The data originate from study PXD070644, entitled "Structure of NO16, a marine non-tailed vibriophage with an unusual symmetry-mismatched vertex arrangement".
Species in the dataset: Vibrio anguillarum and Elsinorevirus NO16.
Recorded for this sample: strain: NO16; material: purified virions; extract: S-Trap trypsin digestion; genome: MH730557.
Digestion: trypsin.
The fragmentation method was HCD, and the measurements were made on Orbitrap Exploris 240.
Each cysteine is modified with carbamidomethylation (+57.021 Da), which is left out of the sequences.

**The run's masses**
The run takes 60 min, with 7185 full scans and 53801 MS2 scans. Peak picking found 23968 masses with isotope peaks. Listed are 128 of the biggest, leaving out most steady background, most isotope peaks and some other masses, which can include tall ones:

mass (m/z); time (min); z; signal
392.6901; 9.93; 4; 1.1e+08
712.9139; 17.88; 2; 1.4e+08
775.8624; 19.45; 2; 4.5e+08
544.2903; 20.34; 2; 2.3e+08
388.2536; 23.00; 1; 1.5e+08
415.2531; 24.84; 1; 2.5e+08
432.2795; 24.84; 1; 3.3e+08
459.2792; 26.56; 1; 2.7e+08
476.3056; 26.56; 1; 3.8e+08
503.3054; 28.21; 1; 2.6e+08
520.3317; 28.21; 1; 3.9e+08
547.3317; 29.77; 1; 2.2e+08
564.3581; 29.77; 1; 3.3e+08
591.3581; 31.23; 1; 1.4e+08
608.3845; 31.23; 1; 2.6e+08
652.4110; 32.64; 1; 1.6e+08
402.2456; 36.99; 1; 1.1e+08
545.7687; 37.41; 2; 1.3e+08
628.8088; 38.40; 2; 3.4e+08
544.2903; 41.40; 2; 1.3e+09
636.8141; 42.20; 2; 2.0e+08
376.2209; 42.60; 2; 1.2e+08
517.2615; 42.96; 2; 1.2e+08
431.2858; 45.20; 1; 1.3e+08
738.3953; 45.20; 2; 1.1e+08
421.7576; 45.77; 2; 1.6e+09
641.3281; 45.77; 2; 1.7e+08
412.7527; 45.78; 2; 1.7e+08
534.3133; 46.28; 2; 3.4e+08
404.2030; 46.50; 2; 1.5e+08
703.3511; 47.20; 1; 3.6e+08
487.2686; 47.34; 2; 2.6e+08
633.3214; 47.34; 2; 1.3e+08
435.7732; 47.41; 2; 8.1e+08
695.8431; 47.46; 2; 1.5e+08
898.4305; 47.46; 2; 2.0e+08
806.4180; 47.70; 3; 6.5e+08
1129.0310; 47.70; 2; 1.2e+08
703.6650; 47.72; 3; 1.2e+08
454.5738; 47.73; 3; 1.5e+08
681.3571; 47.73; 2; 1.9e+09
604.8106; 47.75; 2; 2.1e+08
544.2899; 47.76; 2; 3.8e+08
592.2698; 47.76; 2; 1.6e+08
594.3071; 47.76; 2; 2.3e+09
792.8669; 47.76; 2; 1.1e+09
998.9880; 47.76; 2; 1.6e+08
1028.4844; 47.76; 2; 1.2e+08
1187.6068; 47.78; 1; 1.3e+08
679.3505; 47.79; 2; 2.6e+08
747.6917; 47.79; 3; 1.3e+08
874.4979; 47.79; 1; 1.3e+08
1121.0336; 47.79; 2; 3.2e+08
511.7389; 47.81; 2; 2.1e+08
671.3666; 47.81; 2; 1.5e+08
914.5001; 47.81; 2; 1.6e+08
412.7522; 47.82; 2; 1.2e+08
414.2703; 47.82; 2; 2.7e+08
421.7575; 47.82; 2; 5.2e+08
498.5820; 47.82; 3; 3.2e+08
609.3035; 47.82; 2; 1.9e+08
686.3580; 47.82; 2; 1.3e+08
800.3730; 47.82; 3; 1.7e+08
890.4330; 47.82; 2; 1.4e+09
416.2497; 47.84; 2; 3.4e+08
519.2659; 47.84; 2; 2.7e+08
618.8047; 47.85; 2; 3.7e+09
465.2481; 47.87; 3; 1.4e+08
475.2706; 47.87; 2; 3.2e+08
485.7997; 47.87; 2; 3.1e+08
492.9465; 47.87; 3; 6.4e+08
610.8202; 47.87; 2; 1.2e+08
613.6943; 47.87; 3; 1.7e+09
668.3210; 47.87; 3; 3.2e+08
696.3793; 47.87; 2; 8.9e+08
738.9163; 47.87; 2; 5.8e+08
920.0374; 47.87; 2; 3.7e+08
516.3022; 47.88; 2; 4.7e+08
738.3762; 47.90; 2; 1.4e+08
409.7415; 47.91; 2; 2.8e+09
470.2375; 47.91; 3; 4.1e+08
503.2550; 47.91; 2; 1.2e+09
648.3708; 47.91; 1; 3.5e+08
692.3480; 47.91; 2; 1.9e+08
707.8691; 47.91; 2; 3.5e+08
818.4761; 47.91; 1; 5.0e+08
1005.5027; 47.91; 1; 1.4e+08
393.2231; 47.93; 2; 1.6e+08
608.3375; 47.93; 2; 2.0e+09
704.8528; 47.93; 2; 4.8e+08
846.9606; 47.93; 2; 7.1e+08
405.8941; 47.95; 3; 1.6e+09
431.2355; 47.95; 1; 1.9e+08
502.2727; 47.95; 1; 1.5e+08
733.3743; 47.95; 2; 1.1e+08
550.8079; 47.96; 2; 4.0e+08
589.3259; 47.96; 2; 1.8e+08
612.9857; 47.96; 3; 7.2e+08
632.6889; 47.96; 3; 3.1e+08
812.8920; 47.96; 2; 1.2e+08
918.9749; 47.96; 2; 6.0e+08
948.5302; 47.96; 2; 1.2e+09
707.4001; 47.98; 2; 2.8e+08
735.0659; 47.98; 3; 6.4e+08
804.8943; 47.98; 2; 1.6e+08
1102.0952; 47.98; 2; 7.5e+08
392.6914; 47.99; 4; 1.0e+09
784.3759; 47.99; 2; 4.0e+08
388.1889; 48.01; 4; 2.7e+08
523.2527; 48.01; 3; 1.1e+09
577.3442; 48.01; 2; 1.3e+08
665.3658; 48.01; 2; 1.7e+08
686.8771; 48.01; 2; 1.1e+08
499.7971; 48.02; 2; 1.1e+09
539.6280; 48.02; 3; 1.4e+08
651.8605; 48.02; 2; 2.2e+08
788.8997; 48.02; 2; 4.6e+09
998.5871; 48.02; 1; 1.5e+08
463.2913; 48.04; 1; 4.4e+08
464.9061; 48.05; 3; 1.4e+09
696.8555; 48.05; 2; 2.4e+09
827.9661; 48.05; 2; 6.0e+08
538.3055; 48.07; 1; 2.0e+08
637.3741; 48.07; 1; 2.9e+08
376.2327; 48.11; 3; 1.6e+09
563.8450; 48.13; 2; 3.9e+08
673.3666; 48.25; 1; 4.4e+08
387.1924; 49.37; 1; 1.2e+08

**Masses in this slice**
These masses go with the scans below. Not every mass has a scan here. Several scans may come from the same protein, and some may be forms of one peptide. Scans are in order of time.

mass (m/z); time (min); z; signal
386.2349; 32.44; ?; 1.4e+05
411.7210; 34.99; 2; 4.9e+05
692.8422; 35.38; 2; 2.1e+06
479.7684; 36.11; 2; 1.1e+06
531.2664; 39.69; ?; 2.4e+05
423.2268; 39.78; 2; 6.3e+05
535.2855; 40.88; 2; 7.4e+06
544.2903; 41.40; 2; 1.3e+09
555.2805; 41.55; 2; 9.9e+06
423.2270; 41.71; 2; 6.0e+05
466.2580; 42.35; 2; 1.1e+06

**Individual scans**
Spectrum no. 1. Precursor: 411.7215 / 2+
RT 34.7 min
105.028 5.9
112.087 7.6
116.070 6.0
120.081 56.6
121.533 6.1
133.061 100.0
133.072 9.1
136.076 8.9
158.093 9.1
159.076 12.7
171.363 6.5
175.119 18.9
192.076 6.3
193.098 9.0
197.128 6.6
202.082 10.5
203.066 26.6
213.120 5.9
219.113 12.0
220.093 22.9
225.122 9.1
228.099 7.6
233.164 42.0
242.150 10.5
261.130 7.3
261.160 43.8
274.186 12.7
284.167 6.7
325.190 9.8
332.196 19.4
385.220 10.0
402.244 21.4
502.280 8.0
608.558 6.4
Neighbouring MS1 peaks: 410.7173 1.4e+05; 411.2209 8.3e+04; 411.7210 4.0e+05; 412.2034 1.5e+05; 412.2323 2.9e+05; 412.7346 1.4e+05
Proposed sequence: LFALGTSN
Posterior probability: 95%
What each peak is:
120.081  F immonium
133.061  y1
159.076  int GT
202.082  y2-H2O
203.066  y2-NH3
219.113  int FA
220.093  y2
233.164  a2
242.150  int ALG
261.160  b2
332.196  b3

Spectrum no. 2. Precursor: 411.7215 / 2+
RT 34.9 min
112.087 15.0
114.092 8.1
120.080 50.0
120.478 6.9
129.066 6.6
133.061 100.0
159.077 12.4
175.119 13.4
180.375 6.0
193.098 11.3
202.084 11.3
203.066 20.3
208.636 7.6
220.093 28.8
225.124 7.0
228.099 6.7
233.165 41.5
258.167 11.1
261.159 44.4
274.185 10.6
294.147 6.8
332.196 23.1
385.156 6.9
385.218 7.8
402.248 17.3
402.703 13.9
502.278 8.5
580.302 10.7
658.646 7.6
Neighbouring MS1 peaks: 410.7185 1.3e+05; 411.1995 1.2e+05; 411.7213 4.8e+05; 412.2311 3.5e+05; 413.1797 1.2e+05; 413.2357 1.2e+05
Same precursor as scan 1 and at about the same time. Shared peaks include that scan's b2, b3, y1 and y2.
Proposed sequence: LFALGTSN
Posterior probability: 95%
What each peak is:
120.080  F immonium
133.061  y1
159.077  int GT
202.084  y2-H2O
203.066  y2-NH3
220.093  y2
233.165  a2
261.159  b2
332.196  b3

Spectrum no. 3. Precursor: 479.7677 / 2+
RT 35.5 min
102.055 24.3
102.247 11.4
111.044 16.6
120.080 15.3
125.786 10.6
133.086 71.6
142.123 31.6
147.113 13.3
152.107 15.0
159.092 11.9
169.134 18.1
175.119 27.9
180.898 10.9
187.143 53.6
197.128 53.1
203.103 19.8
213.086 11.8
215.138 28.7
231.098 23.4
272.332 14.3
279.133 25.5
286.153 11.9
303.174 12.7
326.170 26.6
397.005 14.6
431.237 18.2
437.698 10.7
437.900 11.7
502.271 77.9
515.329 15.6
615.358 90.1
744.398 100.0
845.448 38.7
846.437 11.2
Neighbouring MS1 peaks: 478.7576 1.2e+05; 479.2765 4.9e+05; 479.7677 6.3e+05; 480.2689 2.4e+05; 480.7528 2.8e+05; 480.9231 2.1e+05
Proposed sequence: LTELAQQR
Posterior probability: 98%
What each peak is:
102.055  E immonium
175.119  y1
187.143  a2
197.128  b2-H2O
203.103  int TE-CO
213.086  int TE-H2O
215.138  b2
231.098  int TE
286.153  y2-NH3
303.174  y2
326.170  b3-H2O
431.237  y3
502.271  y4
615.358  y5
744.398  y6
845.448  y7

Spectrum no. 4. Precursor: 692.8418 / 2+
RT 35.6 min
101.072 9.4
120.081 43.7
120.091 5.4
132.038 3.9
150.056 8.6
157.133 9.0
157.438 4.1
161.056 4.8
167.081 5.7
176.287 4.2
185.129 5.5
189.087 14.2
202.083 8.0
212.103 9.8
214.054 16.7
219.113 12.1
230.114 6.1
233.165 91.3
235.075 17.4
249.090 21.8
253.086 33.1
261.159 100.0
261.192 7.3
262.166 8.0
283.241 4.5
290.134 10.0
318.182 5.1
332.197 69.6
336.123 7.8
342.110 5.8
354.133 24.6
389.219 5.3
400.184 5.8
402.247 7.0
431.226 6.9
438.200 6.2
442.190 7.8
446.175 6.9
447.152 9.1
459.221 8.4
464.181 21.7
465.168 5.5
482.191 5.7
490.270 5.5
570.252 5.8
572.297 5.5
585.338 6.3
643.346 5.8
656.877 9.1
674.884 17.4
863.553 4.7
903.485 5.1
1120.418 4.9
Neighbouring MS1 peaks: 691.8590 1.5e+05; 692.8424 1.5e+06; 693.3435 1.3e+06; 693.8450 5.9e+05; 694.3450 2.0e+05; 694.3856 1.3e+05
Proposed sequence: LFALGTSNVQTM(ox)S
Posterior probability: 85%
What each peak is:
101.072  Q immonium
120.081  F immonium
157.133  int AL-CO
185.129  int AL
189.087  y2-CH4SO
202.083  int SN
212.103  int QT-H2O
219.113  int FA
230.114  int QT
233.165  a2
235.075  y2-H2O
249.090  int TM(ox)
253.086  y2
261.159  b2
290.134  y3-CH4SO
332.197  b3
336.123  y3-H2O
354.133  y3
389.219  int FALG
464.181  y4-H2O
465.168  y4-NH3
482.191  y4
585.338  b6-H2O
903.485  b9

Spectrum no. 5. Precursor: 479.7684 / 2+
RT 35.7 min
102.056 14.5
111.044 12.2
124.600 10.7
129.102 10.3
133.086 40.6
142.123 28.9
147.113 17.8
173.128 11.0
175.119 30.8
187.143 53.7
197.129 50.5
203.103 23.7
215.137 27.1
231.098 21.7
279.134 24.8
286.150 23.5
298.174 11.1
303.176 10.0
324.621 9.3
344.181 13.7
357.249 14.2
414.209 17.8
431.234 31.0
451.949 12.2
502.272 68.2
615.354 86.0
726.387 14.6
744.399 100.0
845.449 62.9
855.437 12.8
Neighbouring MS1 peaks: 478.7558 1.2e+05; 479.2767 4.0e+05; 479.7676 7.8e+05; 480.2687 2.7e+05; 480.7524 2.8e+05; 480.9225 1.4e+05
Same precursor as scan 3 and at about the same time. Shared peaks include scan 3's b2, y1, y2, y3, y4, y5, y6 and y7.
Proposed sequence: LTELAQQR
Posterior probability: 98%
What each peak is:
102.056  E immonium
175.119  y1
187.143  a2
197.129  b2-H2O
203.103  int TE-CO
215.137  b2
231.098  int TE
286.150  y2-NH3
303.176  y2
344.181  b3
414.209  y3-NH3
431.234  y3
502.272  y4
615.354  y5
726.387  y6-H2O
744.399  y6
845.449  y7

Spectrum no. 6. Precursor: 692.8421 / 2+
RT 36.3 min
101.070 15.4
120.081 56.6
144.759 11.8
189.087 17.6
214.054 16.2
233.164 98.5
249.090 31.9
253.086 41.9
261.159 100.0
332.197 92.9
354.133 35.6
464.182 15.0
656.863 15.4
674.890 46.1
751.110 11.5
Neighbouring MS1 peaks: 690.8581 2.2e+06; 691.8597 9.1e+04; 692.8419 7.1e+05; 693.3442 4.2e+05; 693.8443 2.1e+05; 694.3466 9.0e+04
The same precursor as scan 4. Recurring here: that scan's b2, b3, y2 and y3.
Proposed sequence: LFALGTSNVQTM(ox)S
Posterior probability: 85%
What each peak is:
101.070  Q immonium
120.081  F immonium
189.087  y2-CH4SO
233.164  a2
249.090  int TM(ox)
253.086  y2
261.159  b2
332.197  b3
354.133  y3
464.182  y4-H2O

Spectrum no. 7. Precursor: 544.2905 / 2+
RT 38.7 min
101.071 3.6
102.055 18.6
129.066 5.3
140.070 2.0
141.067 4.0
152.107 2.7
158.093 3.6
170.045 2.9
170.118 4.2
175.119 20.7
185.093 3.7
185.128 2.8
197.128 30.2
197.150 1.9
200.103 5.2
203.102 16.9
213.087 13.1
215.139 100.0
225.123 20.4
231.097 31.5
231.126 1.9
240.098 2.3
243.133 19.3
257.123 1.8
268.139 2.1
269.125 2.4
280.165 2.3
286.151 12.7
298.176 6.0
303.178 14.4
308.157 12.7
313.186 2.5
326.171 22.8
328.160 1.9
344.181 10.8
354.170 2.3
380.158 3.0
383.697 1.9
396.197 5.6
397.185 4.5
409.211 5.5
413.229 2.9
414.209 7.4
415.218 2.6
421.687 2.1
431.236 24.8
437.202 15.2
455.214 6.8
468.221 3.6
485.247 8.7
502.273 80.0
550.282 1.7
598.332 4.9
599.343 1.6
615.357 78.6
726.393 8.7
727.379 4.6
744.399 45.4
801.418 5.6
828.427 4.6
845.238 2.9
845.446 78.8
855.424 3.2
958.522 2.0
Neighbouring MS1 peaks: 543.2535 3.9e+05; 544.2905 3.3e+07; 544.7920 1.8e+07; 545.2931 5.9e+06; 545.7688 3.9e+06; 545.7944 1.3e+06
Against scan 5, this peptide measures about 129.04 Da heavier. Shared peaks include scan 5's y1, y2, y3, y4, y5, y6 and y7. Shifted by that mass: that scan's b2 to 344.181 (b3 here).
Proposed sequence: ELTELAQQR
Posterior probability: 99%
What each peak is:
101.071  Q immonium
102.055  a1
158.093  y1-NH3
175.119  y1
185.128  int LA
200.103  int AQ
203.102  int TE-CO
213.087  int TE-H2O
215.139  a2
225.123  b2-H2O
231.097  int TE
243.133  b2
257.123  int QQ
286.151  y2-NH3
303.178  y2
313.186  int LAQ
326.171  b3-H2O
328.160  int AQQ
344.181  b3
413.229  y3-H2O
414.209  y3-NH3
415.218  int TELA
431.236  y3
455.214  b4-H2O
485.247  y4-NH3
502.273  y4
598.332  y5-NH3
615.357  y5
726.393  y6-H2O
727.379  y6-NH3
744.399  y6
828.427  y7-NH3
845.446  y7
958.522  y8

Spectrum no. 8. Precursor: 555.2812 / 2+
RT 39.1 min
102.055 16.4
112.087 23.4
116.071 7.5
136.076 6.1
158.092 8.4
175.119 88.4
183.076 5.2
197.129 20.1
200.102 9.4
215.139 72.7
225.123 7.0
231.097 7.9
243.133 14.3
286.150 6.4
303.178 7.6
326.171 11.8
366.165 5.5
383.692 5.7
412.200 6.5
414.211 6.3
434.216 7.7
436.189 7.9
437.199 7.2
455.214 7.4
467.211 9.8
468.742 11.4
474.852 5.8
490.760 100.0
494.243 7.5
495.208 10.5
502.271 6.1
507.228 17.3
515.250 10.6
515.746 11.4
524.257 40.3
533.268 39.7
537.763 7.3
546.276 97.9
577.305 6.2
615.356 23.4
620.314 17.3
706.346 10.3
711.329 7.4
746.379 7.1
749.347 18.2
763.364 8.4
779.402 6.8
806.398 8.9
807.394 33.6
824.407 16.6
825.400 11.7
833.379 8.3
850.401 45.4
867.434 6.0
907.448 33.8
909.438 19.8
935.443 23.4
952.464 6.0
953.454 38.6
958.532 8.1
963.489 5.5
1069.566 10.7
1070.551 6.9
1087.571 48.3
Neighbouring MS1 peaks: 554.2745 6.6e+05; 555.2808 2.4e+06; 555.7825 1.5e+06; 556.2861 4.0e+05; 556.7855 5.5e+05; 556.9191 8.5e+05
Compared with scan 7, this peptide measures about 21.98 Da heavier. Shared peaks include that scan's b2, y1, y2, y4 and y5. Moved by the same mass: scan 7's y7 to 867.434.
Proposed sequence: ELTELAQQR with a sodium ion in place of a proton (+21.982 Da); the site is not settled
Posterior probability: 90%
What each peak is:
102.055  a1
112.087  R-NH3 immonium
158.092  y1-NH3
175.119  y1
200.102  int AQ
215.139  a2
225.123  b2-H2O
243.133  b2
286.150  y2-NH3
303.178  y2
326.171  b3-H2O
366.165  int LTE(na)
383.692  y6++
414.211  y3-NH3
434.216  y7++
437.199  int TE(na)LA
467.211  a4
490.760  y8++
495.208  b4
502.271  y4
546.276  p-H2O++
615.356  y5
749.347  y6-NH3
807.394  b7
850.401  y7-NH3
867.434  y7
907.448  a8
935.443  b8
963.489  y8-NH3

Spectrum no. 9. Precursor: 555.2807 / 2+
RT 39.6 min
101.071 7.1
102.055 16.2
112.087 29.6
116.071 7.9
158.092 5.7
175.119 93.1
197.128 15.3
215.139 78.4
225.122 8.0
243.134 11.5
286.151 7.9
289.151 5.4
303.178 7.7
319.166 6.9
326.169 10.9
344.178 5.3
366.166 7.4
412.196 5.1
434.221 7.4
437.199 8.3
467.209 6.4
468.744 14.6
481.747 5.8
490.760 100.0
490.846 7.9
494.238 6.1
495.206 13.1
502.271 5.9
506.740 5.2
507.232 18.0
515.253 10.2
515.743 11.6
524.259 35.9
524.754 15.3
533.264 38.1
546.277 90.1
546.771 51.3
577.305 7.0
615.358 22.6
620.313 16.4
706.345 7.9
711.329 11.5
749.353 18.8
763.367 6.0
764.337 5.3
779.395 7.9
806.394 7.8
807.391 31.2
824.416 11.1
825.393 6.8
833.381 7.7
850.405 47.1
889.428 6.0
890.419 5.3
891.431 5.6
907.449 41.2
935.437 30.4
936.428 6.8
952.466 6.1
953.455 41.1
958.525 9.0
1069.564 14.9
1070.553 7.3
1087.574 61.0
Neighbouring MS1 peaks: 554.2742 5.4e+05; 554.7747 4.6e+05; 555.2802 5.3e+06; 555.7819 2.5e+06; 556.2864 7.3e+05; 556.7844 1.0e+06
Same precursor as scan 8. Shared peaks include that scan's b7, b8, y1, y2, y4, y5, y7++ and y8++.
Proposed sequence: ELTELAQQR with a sodium ion in place of a proton (+21.982 Da); the site is not settled
Posterior probability: 90%
What each peak is:
101.071  Q immonium
102.055  a1
112.087  R-NH3 immonium
158.092  y1-NH3
175.119  y1
215.139  a2
225.122  b2-H2O
243.134  b2
286.151  y2-NH3
303.178  y2
326.169  b3-H2O
344.178  b3
366.166  int LTE(na)
434.221  y7++
437.199  int TE(na)LA
467.209  a4
481.747  y8-H2O++
490.760  y8++
495.206  b4
502.271  y4
546.277  p-H2O++
546.771  p-NH3++
615.358  y5
749.353  y6-NH3
779.395  a7
807.391  b7
850.405  y7-NH3
907.449  a8
935.437  b8

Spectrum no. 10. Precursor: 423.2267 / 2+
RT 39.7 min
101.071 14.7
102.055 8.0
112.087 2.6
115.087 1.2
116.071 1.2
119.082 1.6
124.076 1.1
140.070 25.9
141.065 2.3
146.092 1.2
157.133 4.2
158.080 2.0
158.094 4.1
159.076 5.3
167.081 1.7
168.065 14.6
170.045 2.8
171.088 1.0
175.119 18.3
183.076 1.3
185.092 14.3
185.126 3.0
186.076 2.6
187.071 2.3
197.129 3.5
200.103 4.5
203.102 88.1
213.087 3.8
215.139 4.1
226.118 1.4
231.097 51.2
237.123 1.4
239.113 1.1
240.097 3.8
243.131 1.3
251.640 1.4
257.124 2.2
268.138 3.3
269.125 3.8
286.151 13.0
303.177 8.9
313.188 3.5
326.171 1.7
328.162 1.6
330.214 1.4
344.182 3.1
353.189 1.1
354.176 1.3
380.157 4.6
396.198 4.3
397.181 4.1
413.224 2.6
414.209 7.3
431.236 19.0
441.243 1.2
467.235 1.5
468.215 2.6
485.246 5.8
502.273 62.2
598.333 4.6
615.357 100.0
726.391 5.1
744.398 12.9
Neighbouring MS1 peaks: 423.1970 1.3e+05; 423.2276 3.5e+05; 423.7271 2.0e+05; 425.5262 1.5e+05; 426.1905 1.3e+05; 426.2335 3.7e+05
Relative to scan 3, the neutral mass is about 113.08 Da lighter. Recurring here: that scan's y1, y2, y3, y4, y5 and y6.
Proposed sequence: TELAQQR
Posterior probability: 98%
What each peak is:
101.071  Q immonium
102.055  E immonium
112.087  R-NH3 immonium
158.094  y1-NH3
175.119  y1
200.103  int AQ
203.102  a2
213.087  b2-H2O
215.139  int EL-CO
231.097  b2
243.131  int EL
251.640  y4++
257.124  int QQ
286.151  y2-NH3
303.177  y2
313.188  int LAQ
326.171  b3-H2O
328.162  int AQQ
344.182  b3
413.224  y3-H2O
414.209  y3-NH3
431.236  y3
441.243  int LAQQ
485.246  y4-NH3
502.273  y4
598.333  y5-NH3
615.357  y5
726.391  y6-H2O
744.398  y6

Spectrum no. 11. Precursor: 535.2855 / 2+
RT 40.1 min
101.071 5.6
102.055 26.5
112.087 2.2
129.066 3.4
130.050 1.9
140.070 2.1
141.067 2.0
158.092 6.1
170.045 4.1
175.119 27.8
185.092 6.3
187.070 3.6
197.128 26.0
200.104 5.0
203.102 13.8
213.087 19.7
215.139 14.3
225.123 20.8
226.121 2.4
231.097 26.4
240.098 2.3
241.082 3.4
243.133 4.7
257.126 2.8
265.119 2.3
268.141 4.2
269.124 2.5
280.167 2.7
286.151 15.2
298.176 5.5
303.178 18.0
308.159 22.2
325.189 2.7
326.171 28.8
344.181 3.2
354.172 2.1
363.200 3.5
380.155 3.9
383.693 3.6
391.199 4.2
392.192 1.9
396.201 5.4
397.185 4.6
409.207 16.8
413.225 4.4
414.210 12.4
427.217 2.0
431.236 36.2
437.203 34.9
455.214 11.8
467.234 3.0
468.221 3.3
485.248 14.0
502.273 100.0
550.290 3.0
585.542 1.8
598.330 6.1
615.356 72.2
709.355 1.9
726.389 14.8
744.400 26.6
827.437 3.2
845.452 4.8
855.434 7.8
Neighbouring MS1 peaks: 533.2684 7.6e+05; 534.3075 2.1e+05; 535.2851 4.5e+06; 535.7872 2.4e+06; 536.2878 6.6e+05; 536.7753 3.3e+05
Relative to scan 7, this peptide measures about 18.01 Da lighter. Recurring here: scan 7's b2, y1, y2, y3, y4, y5 and y6. Moved by the same mass: that scan's b3 to 326.171, y7 to 827.437.
Proposed sequence: ELT(-h2o)ELAQQR
Posterior probability: 50%
Also possible: ELTE(-h2o)LAQQR, probability 20%; E(-h2o)LTELAQQR, probability 20%
What each peak is for the first candidate:
101.071  Q immonium
102.055  a1
112.087  R-NH3 immonium
158.092  y1-NH3
175.119  y1
185.092  int T(-h2o)E-CO
197.128  int LT(-h2o)
200.104  int AQ
213.087  int T(-h2o)E
215.139  a2
225.123  b2-H2O
243.133  b2
257.126  int QQ
286.151  y2-NH3
298.176  a3
303.178  y2
308.159  b3-H2O
326.171  b3
413.225  y3-H2O
414.210  y3-NH3
427.217  a4
431.236  y3
437.203  b4-H2O
455.214  b4
485.248  y4-NH3
502.273  y4
550.290  b5-H2O
598.330  y5-NH3
615.356  y5
726.389  y6-H2O
744.400  y6
827.437  y7

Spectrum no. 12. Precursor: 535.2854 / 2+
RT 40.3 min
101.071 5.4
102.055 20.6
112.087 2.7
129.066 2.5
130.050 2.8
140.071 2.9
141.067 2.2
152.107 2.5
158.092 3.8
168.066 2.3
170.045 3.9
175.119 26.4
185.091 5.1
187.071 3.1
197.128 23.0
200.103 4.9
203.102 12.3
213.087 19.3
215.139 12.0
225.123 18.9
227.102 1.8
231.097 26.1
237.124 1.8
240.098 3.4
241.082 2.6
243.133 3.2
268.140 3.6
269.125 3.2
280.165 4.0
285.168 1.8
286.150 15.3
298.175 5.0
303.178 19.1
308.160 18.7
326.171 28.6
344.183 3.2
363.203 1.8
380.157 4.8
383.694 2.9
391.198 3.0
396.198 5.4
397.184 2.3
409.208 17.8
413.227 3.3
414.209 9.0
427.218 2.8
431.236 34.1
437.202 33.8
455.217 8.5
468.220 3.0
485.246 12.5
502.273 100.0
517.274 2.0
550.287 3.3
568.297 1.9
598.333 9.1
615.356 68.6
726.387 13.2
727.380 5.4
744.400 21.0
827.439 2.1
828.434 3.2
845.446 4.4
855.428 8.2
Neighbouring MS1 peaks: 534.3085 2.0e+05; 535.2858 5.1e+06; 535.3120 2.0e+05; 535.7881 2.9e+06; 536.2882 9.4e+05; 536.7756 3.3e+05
Against scan 7, this peptide measures about 18.01 Da lighter. Shared peaks include scan 7's y1, y2, y3, y4, y5, y6 and y7. Moved by the same mass: that scan's b2 to 225.123, b3 to 326.171.
Proposed sequence: E(-h2o)LTELAQQR
Posterior probability: 60%
Also possible: ELT(-h2o)ELAQQR, probability 25%
What each peak is for the first candidate:
101.071  Q immonium
102.055  E immonium
112.087  R-NH3 immonium
158.092  y1-NH3
175.119  y1
197.128  a2
200.103  int AQ
203.102  int TE-CO
213.087  int TE-H2O
215.139  int LT
225.123  b2
231.097  int TE
243.133  int EL
285.168  y2-H2O
286.150  y2-NH3
298.175  a3
303.178  y2
308.160  b3-H2O
326.171  b3
344.183  int LTE
413.227  y3-H2O
414.209  y3-NH3
427.218  a4
431.236  y3
437.202  b4-H2O
455.217  b4
485.246  y4-NH3
502.273  y4
550.287  b5-H2O
568.297  b5
598.333  y5-NH3
615.356  y5
726.387  y6-H2O
744.400  y6
827.439  y7-H2O
845.446  y7

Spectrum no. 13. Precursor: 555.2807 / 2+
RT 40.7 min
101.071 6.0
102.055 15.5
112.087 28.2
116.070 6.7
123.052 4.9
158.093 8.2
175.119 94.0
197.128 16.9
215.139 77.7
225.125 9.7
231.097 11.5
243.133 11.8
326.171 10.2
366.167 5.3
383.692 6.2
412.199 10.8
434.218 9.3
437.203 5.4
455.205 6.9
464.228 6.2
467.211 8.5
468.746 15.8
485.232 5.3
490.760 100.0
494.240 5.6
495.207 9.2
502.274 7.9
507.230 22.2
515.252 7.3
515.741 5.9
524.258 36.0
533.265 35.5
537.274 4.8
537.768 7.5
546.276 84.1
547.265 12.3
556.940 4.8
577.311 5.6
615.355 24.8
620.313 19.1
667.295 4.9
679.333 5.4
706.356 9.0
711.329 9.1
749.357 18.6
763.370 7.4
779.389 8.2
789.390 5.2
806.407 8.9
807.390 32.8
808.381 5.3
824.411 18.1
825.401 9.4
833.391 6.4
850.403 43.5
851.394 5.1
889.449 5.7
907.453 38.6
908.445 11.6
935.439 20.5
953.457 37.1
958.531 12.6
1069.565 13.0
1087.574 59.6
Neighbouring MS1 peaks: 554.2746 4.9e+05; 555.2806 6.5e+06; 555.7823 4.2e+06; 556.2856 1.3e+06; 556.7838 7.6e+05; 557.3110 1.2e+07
Proposed sequence: no confident match

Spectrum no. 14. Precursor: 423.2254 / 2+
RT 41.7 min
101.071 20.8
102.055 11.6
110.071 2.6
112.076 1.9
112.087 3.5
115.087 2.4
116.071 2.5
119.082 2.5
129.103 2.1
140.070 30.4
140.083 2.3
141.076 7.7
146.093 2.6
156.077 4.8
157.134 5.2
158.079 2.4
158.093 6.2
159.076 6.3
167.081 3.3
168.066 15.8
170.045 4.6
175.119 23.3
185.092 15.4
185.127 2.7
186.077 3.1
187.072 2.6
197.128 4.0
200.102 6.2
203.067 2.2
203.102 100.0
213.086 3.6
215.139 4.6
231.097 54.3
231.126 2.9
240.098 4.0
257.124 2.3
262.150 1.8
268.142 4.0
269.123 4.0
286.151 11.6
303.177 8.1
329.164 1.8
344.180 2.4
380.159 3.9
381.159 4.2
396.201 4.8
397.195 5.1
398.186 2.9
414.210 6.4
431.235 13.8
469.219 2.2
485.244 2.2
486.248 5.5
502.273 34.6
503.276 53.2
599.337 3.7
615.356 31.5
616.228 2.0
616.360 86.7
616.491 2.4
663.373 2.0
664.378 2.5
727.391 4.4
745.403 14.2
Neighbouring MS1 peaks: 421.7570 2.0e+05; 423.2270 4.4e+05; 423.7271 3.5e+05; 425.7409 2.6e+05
The same precursor as scan 10, but 2 min later. Recurring here: that scan's b2, b3, y1, y2, y3, y4 and y5.
Proposed sequence: TELAQQR
Posterior probability: 98%
What each peak is:
101.071  Q immonium
102.055  E immonium
112.087  R-NH3 immonium
157.134  int LA-CO
158.093  y1-NH3
175.119  y1
185.127  int LA
200.102  int AQ
203.102  a2
213.086  b2-H2O
231.097  b2
257.124  int QQ
286.151  y2-NH3
303.177  y2
344.180  b3
414.210  y3-NH3
431.235  y3
485.244  y4-NH3
502.273  y4
615.356  y5

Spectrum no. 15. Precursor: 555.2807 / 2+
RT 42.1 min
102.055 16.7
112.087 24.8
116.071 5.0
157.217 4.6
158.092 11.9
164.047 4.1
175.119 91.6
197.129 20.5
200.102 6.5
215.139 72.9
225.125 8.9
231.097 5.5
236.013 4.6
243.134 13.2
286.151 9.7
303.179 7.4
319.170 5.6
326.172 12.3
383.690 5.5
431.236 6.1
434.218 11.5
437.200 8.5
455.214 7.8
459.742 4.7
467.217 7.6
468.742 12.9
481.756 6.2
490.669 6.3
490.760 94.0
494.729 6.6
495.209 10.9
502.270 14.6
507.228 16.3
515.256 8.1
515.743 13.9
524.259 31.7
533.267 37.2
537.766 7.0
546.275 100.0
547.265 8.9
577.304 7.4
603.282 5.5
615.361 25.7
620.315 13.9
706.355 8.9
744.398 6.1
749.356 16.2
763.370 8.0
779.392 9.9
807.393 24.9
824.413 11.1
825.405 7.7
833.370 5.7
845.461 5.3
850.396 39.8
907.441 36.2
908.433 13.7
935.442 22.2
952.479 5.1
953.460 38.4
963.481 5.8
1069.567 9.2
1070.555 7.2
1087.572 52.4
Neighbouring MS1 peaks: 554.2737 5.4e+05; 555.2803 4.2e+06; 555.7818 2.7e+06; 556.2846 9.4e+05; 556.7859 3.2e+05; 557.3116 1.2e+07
Proposed sequence: no reliable match

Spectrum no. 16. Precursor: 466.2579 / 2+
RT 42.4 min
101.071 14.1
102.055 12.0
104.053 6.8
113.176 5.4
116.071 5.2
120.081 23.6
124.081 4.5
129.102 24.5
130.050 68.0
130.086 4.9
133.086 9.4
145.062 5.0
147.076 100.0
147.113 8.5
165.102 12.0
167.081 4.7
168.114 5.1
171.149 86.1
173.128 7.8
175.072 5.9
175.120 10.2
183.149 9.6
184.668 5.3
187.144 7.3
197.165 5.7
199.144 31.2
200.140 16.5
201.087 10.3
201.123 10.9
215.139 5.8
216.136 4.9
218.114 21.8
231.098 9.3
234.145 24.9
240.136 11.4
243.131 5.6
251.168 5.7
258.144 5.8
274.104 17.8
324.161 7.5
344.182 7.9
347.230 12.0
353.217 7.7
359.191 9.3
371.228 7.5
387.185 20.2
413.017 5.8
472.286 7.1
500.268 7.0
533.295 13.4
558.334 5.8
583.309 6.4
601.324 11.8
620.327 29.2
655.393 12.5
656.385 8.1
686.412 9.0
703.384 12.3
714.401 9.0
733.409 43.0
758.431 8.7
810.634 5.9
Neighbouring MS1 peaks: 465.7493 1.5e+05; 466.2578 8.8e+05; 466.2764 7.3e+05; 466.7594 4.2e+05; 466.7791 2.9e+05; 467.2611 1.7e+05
Proposed sequence: KELTELAQ
Posterior probability: 99%
What each peak is:
101.071  Q immonium
102.055  E immonium
130.050  y1-NH3
147.076  y1
201.087  y2-NH3
218.114  y2
240.136  b2-H2O
258.144  b2
344.182  int ELT
353.217  b3-H2O
371.228  b3
583.309  b5-H2O
601.324  b5
686.412  a6
714.401  b6

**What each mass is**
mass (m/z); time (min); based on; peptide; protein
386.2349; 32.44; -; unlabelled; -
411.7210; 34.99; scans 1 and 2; LFALGTSN; Viral coat protein P2 N-terminal domain-containing protein (A0AAW4ARE3)
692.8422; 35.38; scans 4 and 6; LFALGTSNVQTM(ox)S; Viral coat protein P2 N-terminal domain-containing protein (A0AAW4ARE3)
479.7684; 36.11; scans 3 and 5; LTELAQQR; Viral coat protein P2 N-terminal domain-containing protein (A0AAW4ARE3)
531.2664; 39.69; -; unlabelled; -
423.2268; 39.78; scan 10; TELAQQR; Viral coat protein P2 N-terminal domain-containing protein (A0AAW4ARE3)
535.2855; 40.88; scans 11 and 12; E(-h2o)LTELAQQR (site uncertain); Viral coat protein P2 N-terminal domain-containing protein (A0AAW4ARE3)
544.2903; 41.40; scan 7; ELTELAQQR; Viral coat protein P2 N-terminal domain-containing protein (A0AAW4ARE3)
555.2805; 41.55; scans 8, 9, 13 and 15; ELTELAQQR plus a sodium ion in place of a proton (+21.982 Da), site not determined; Viral coat protein P2 N-terminal domain-containing protein (A0AAW4ARE3)
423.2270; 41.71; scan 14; TELAQQR; Viral coat protein P2 N-terminal domain-containing protein (A0AAW4ARE3)
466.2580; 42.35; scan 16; KELTELAQ; Viral coat protein P2 N-terminal domain-containing protein (A0AAW4ARE3)

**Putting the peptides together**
- Scans 1, 2, 3, 4, 5, 6, 7, 8, 9, 10, 11, 12, 14 and 16: 6 peptides of Viral coat protein P2 N-terminal domain-containing protein (EAY07_15855, A0AAW4ARE3). These scans cover residues 90-112 of its 265 residues.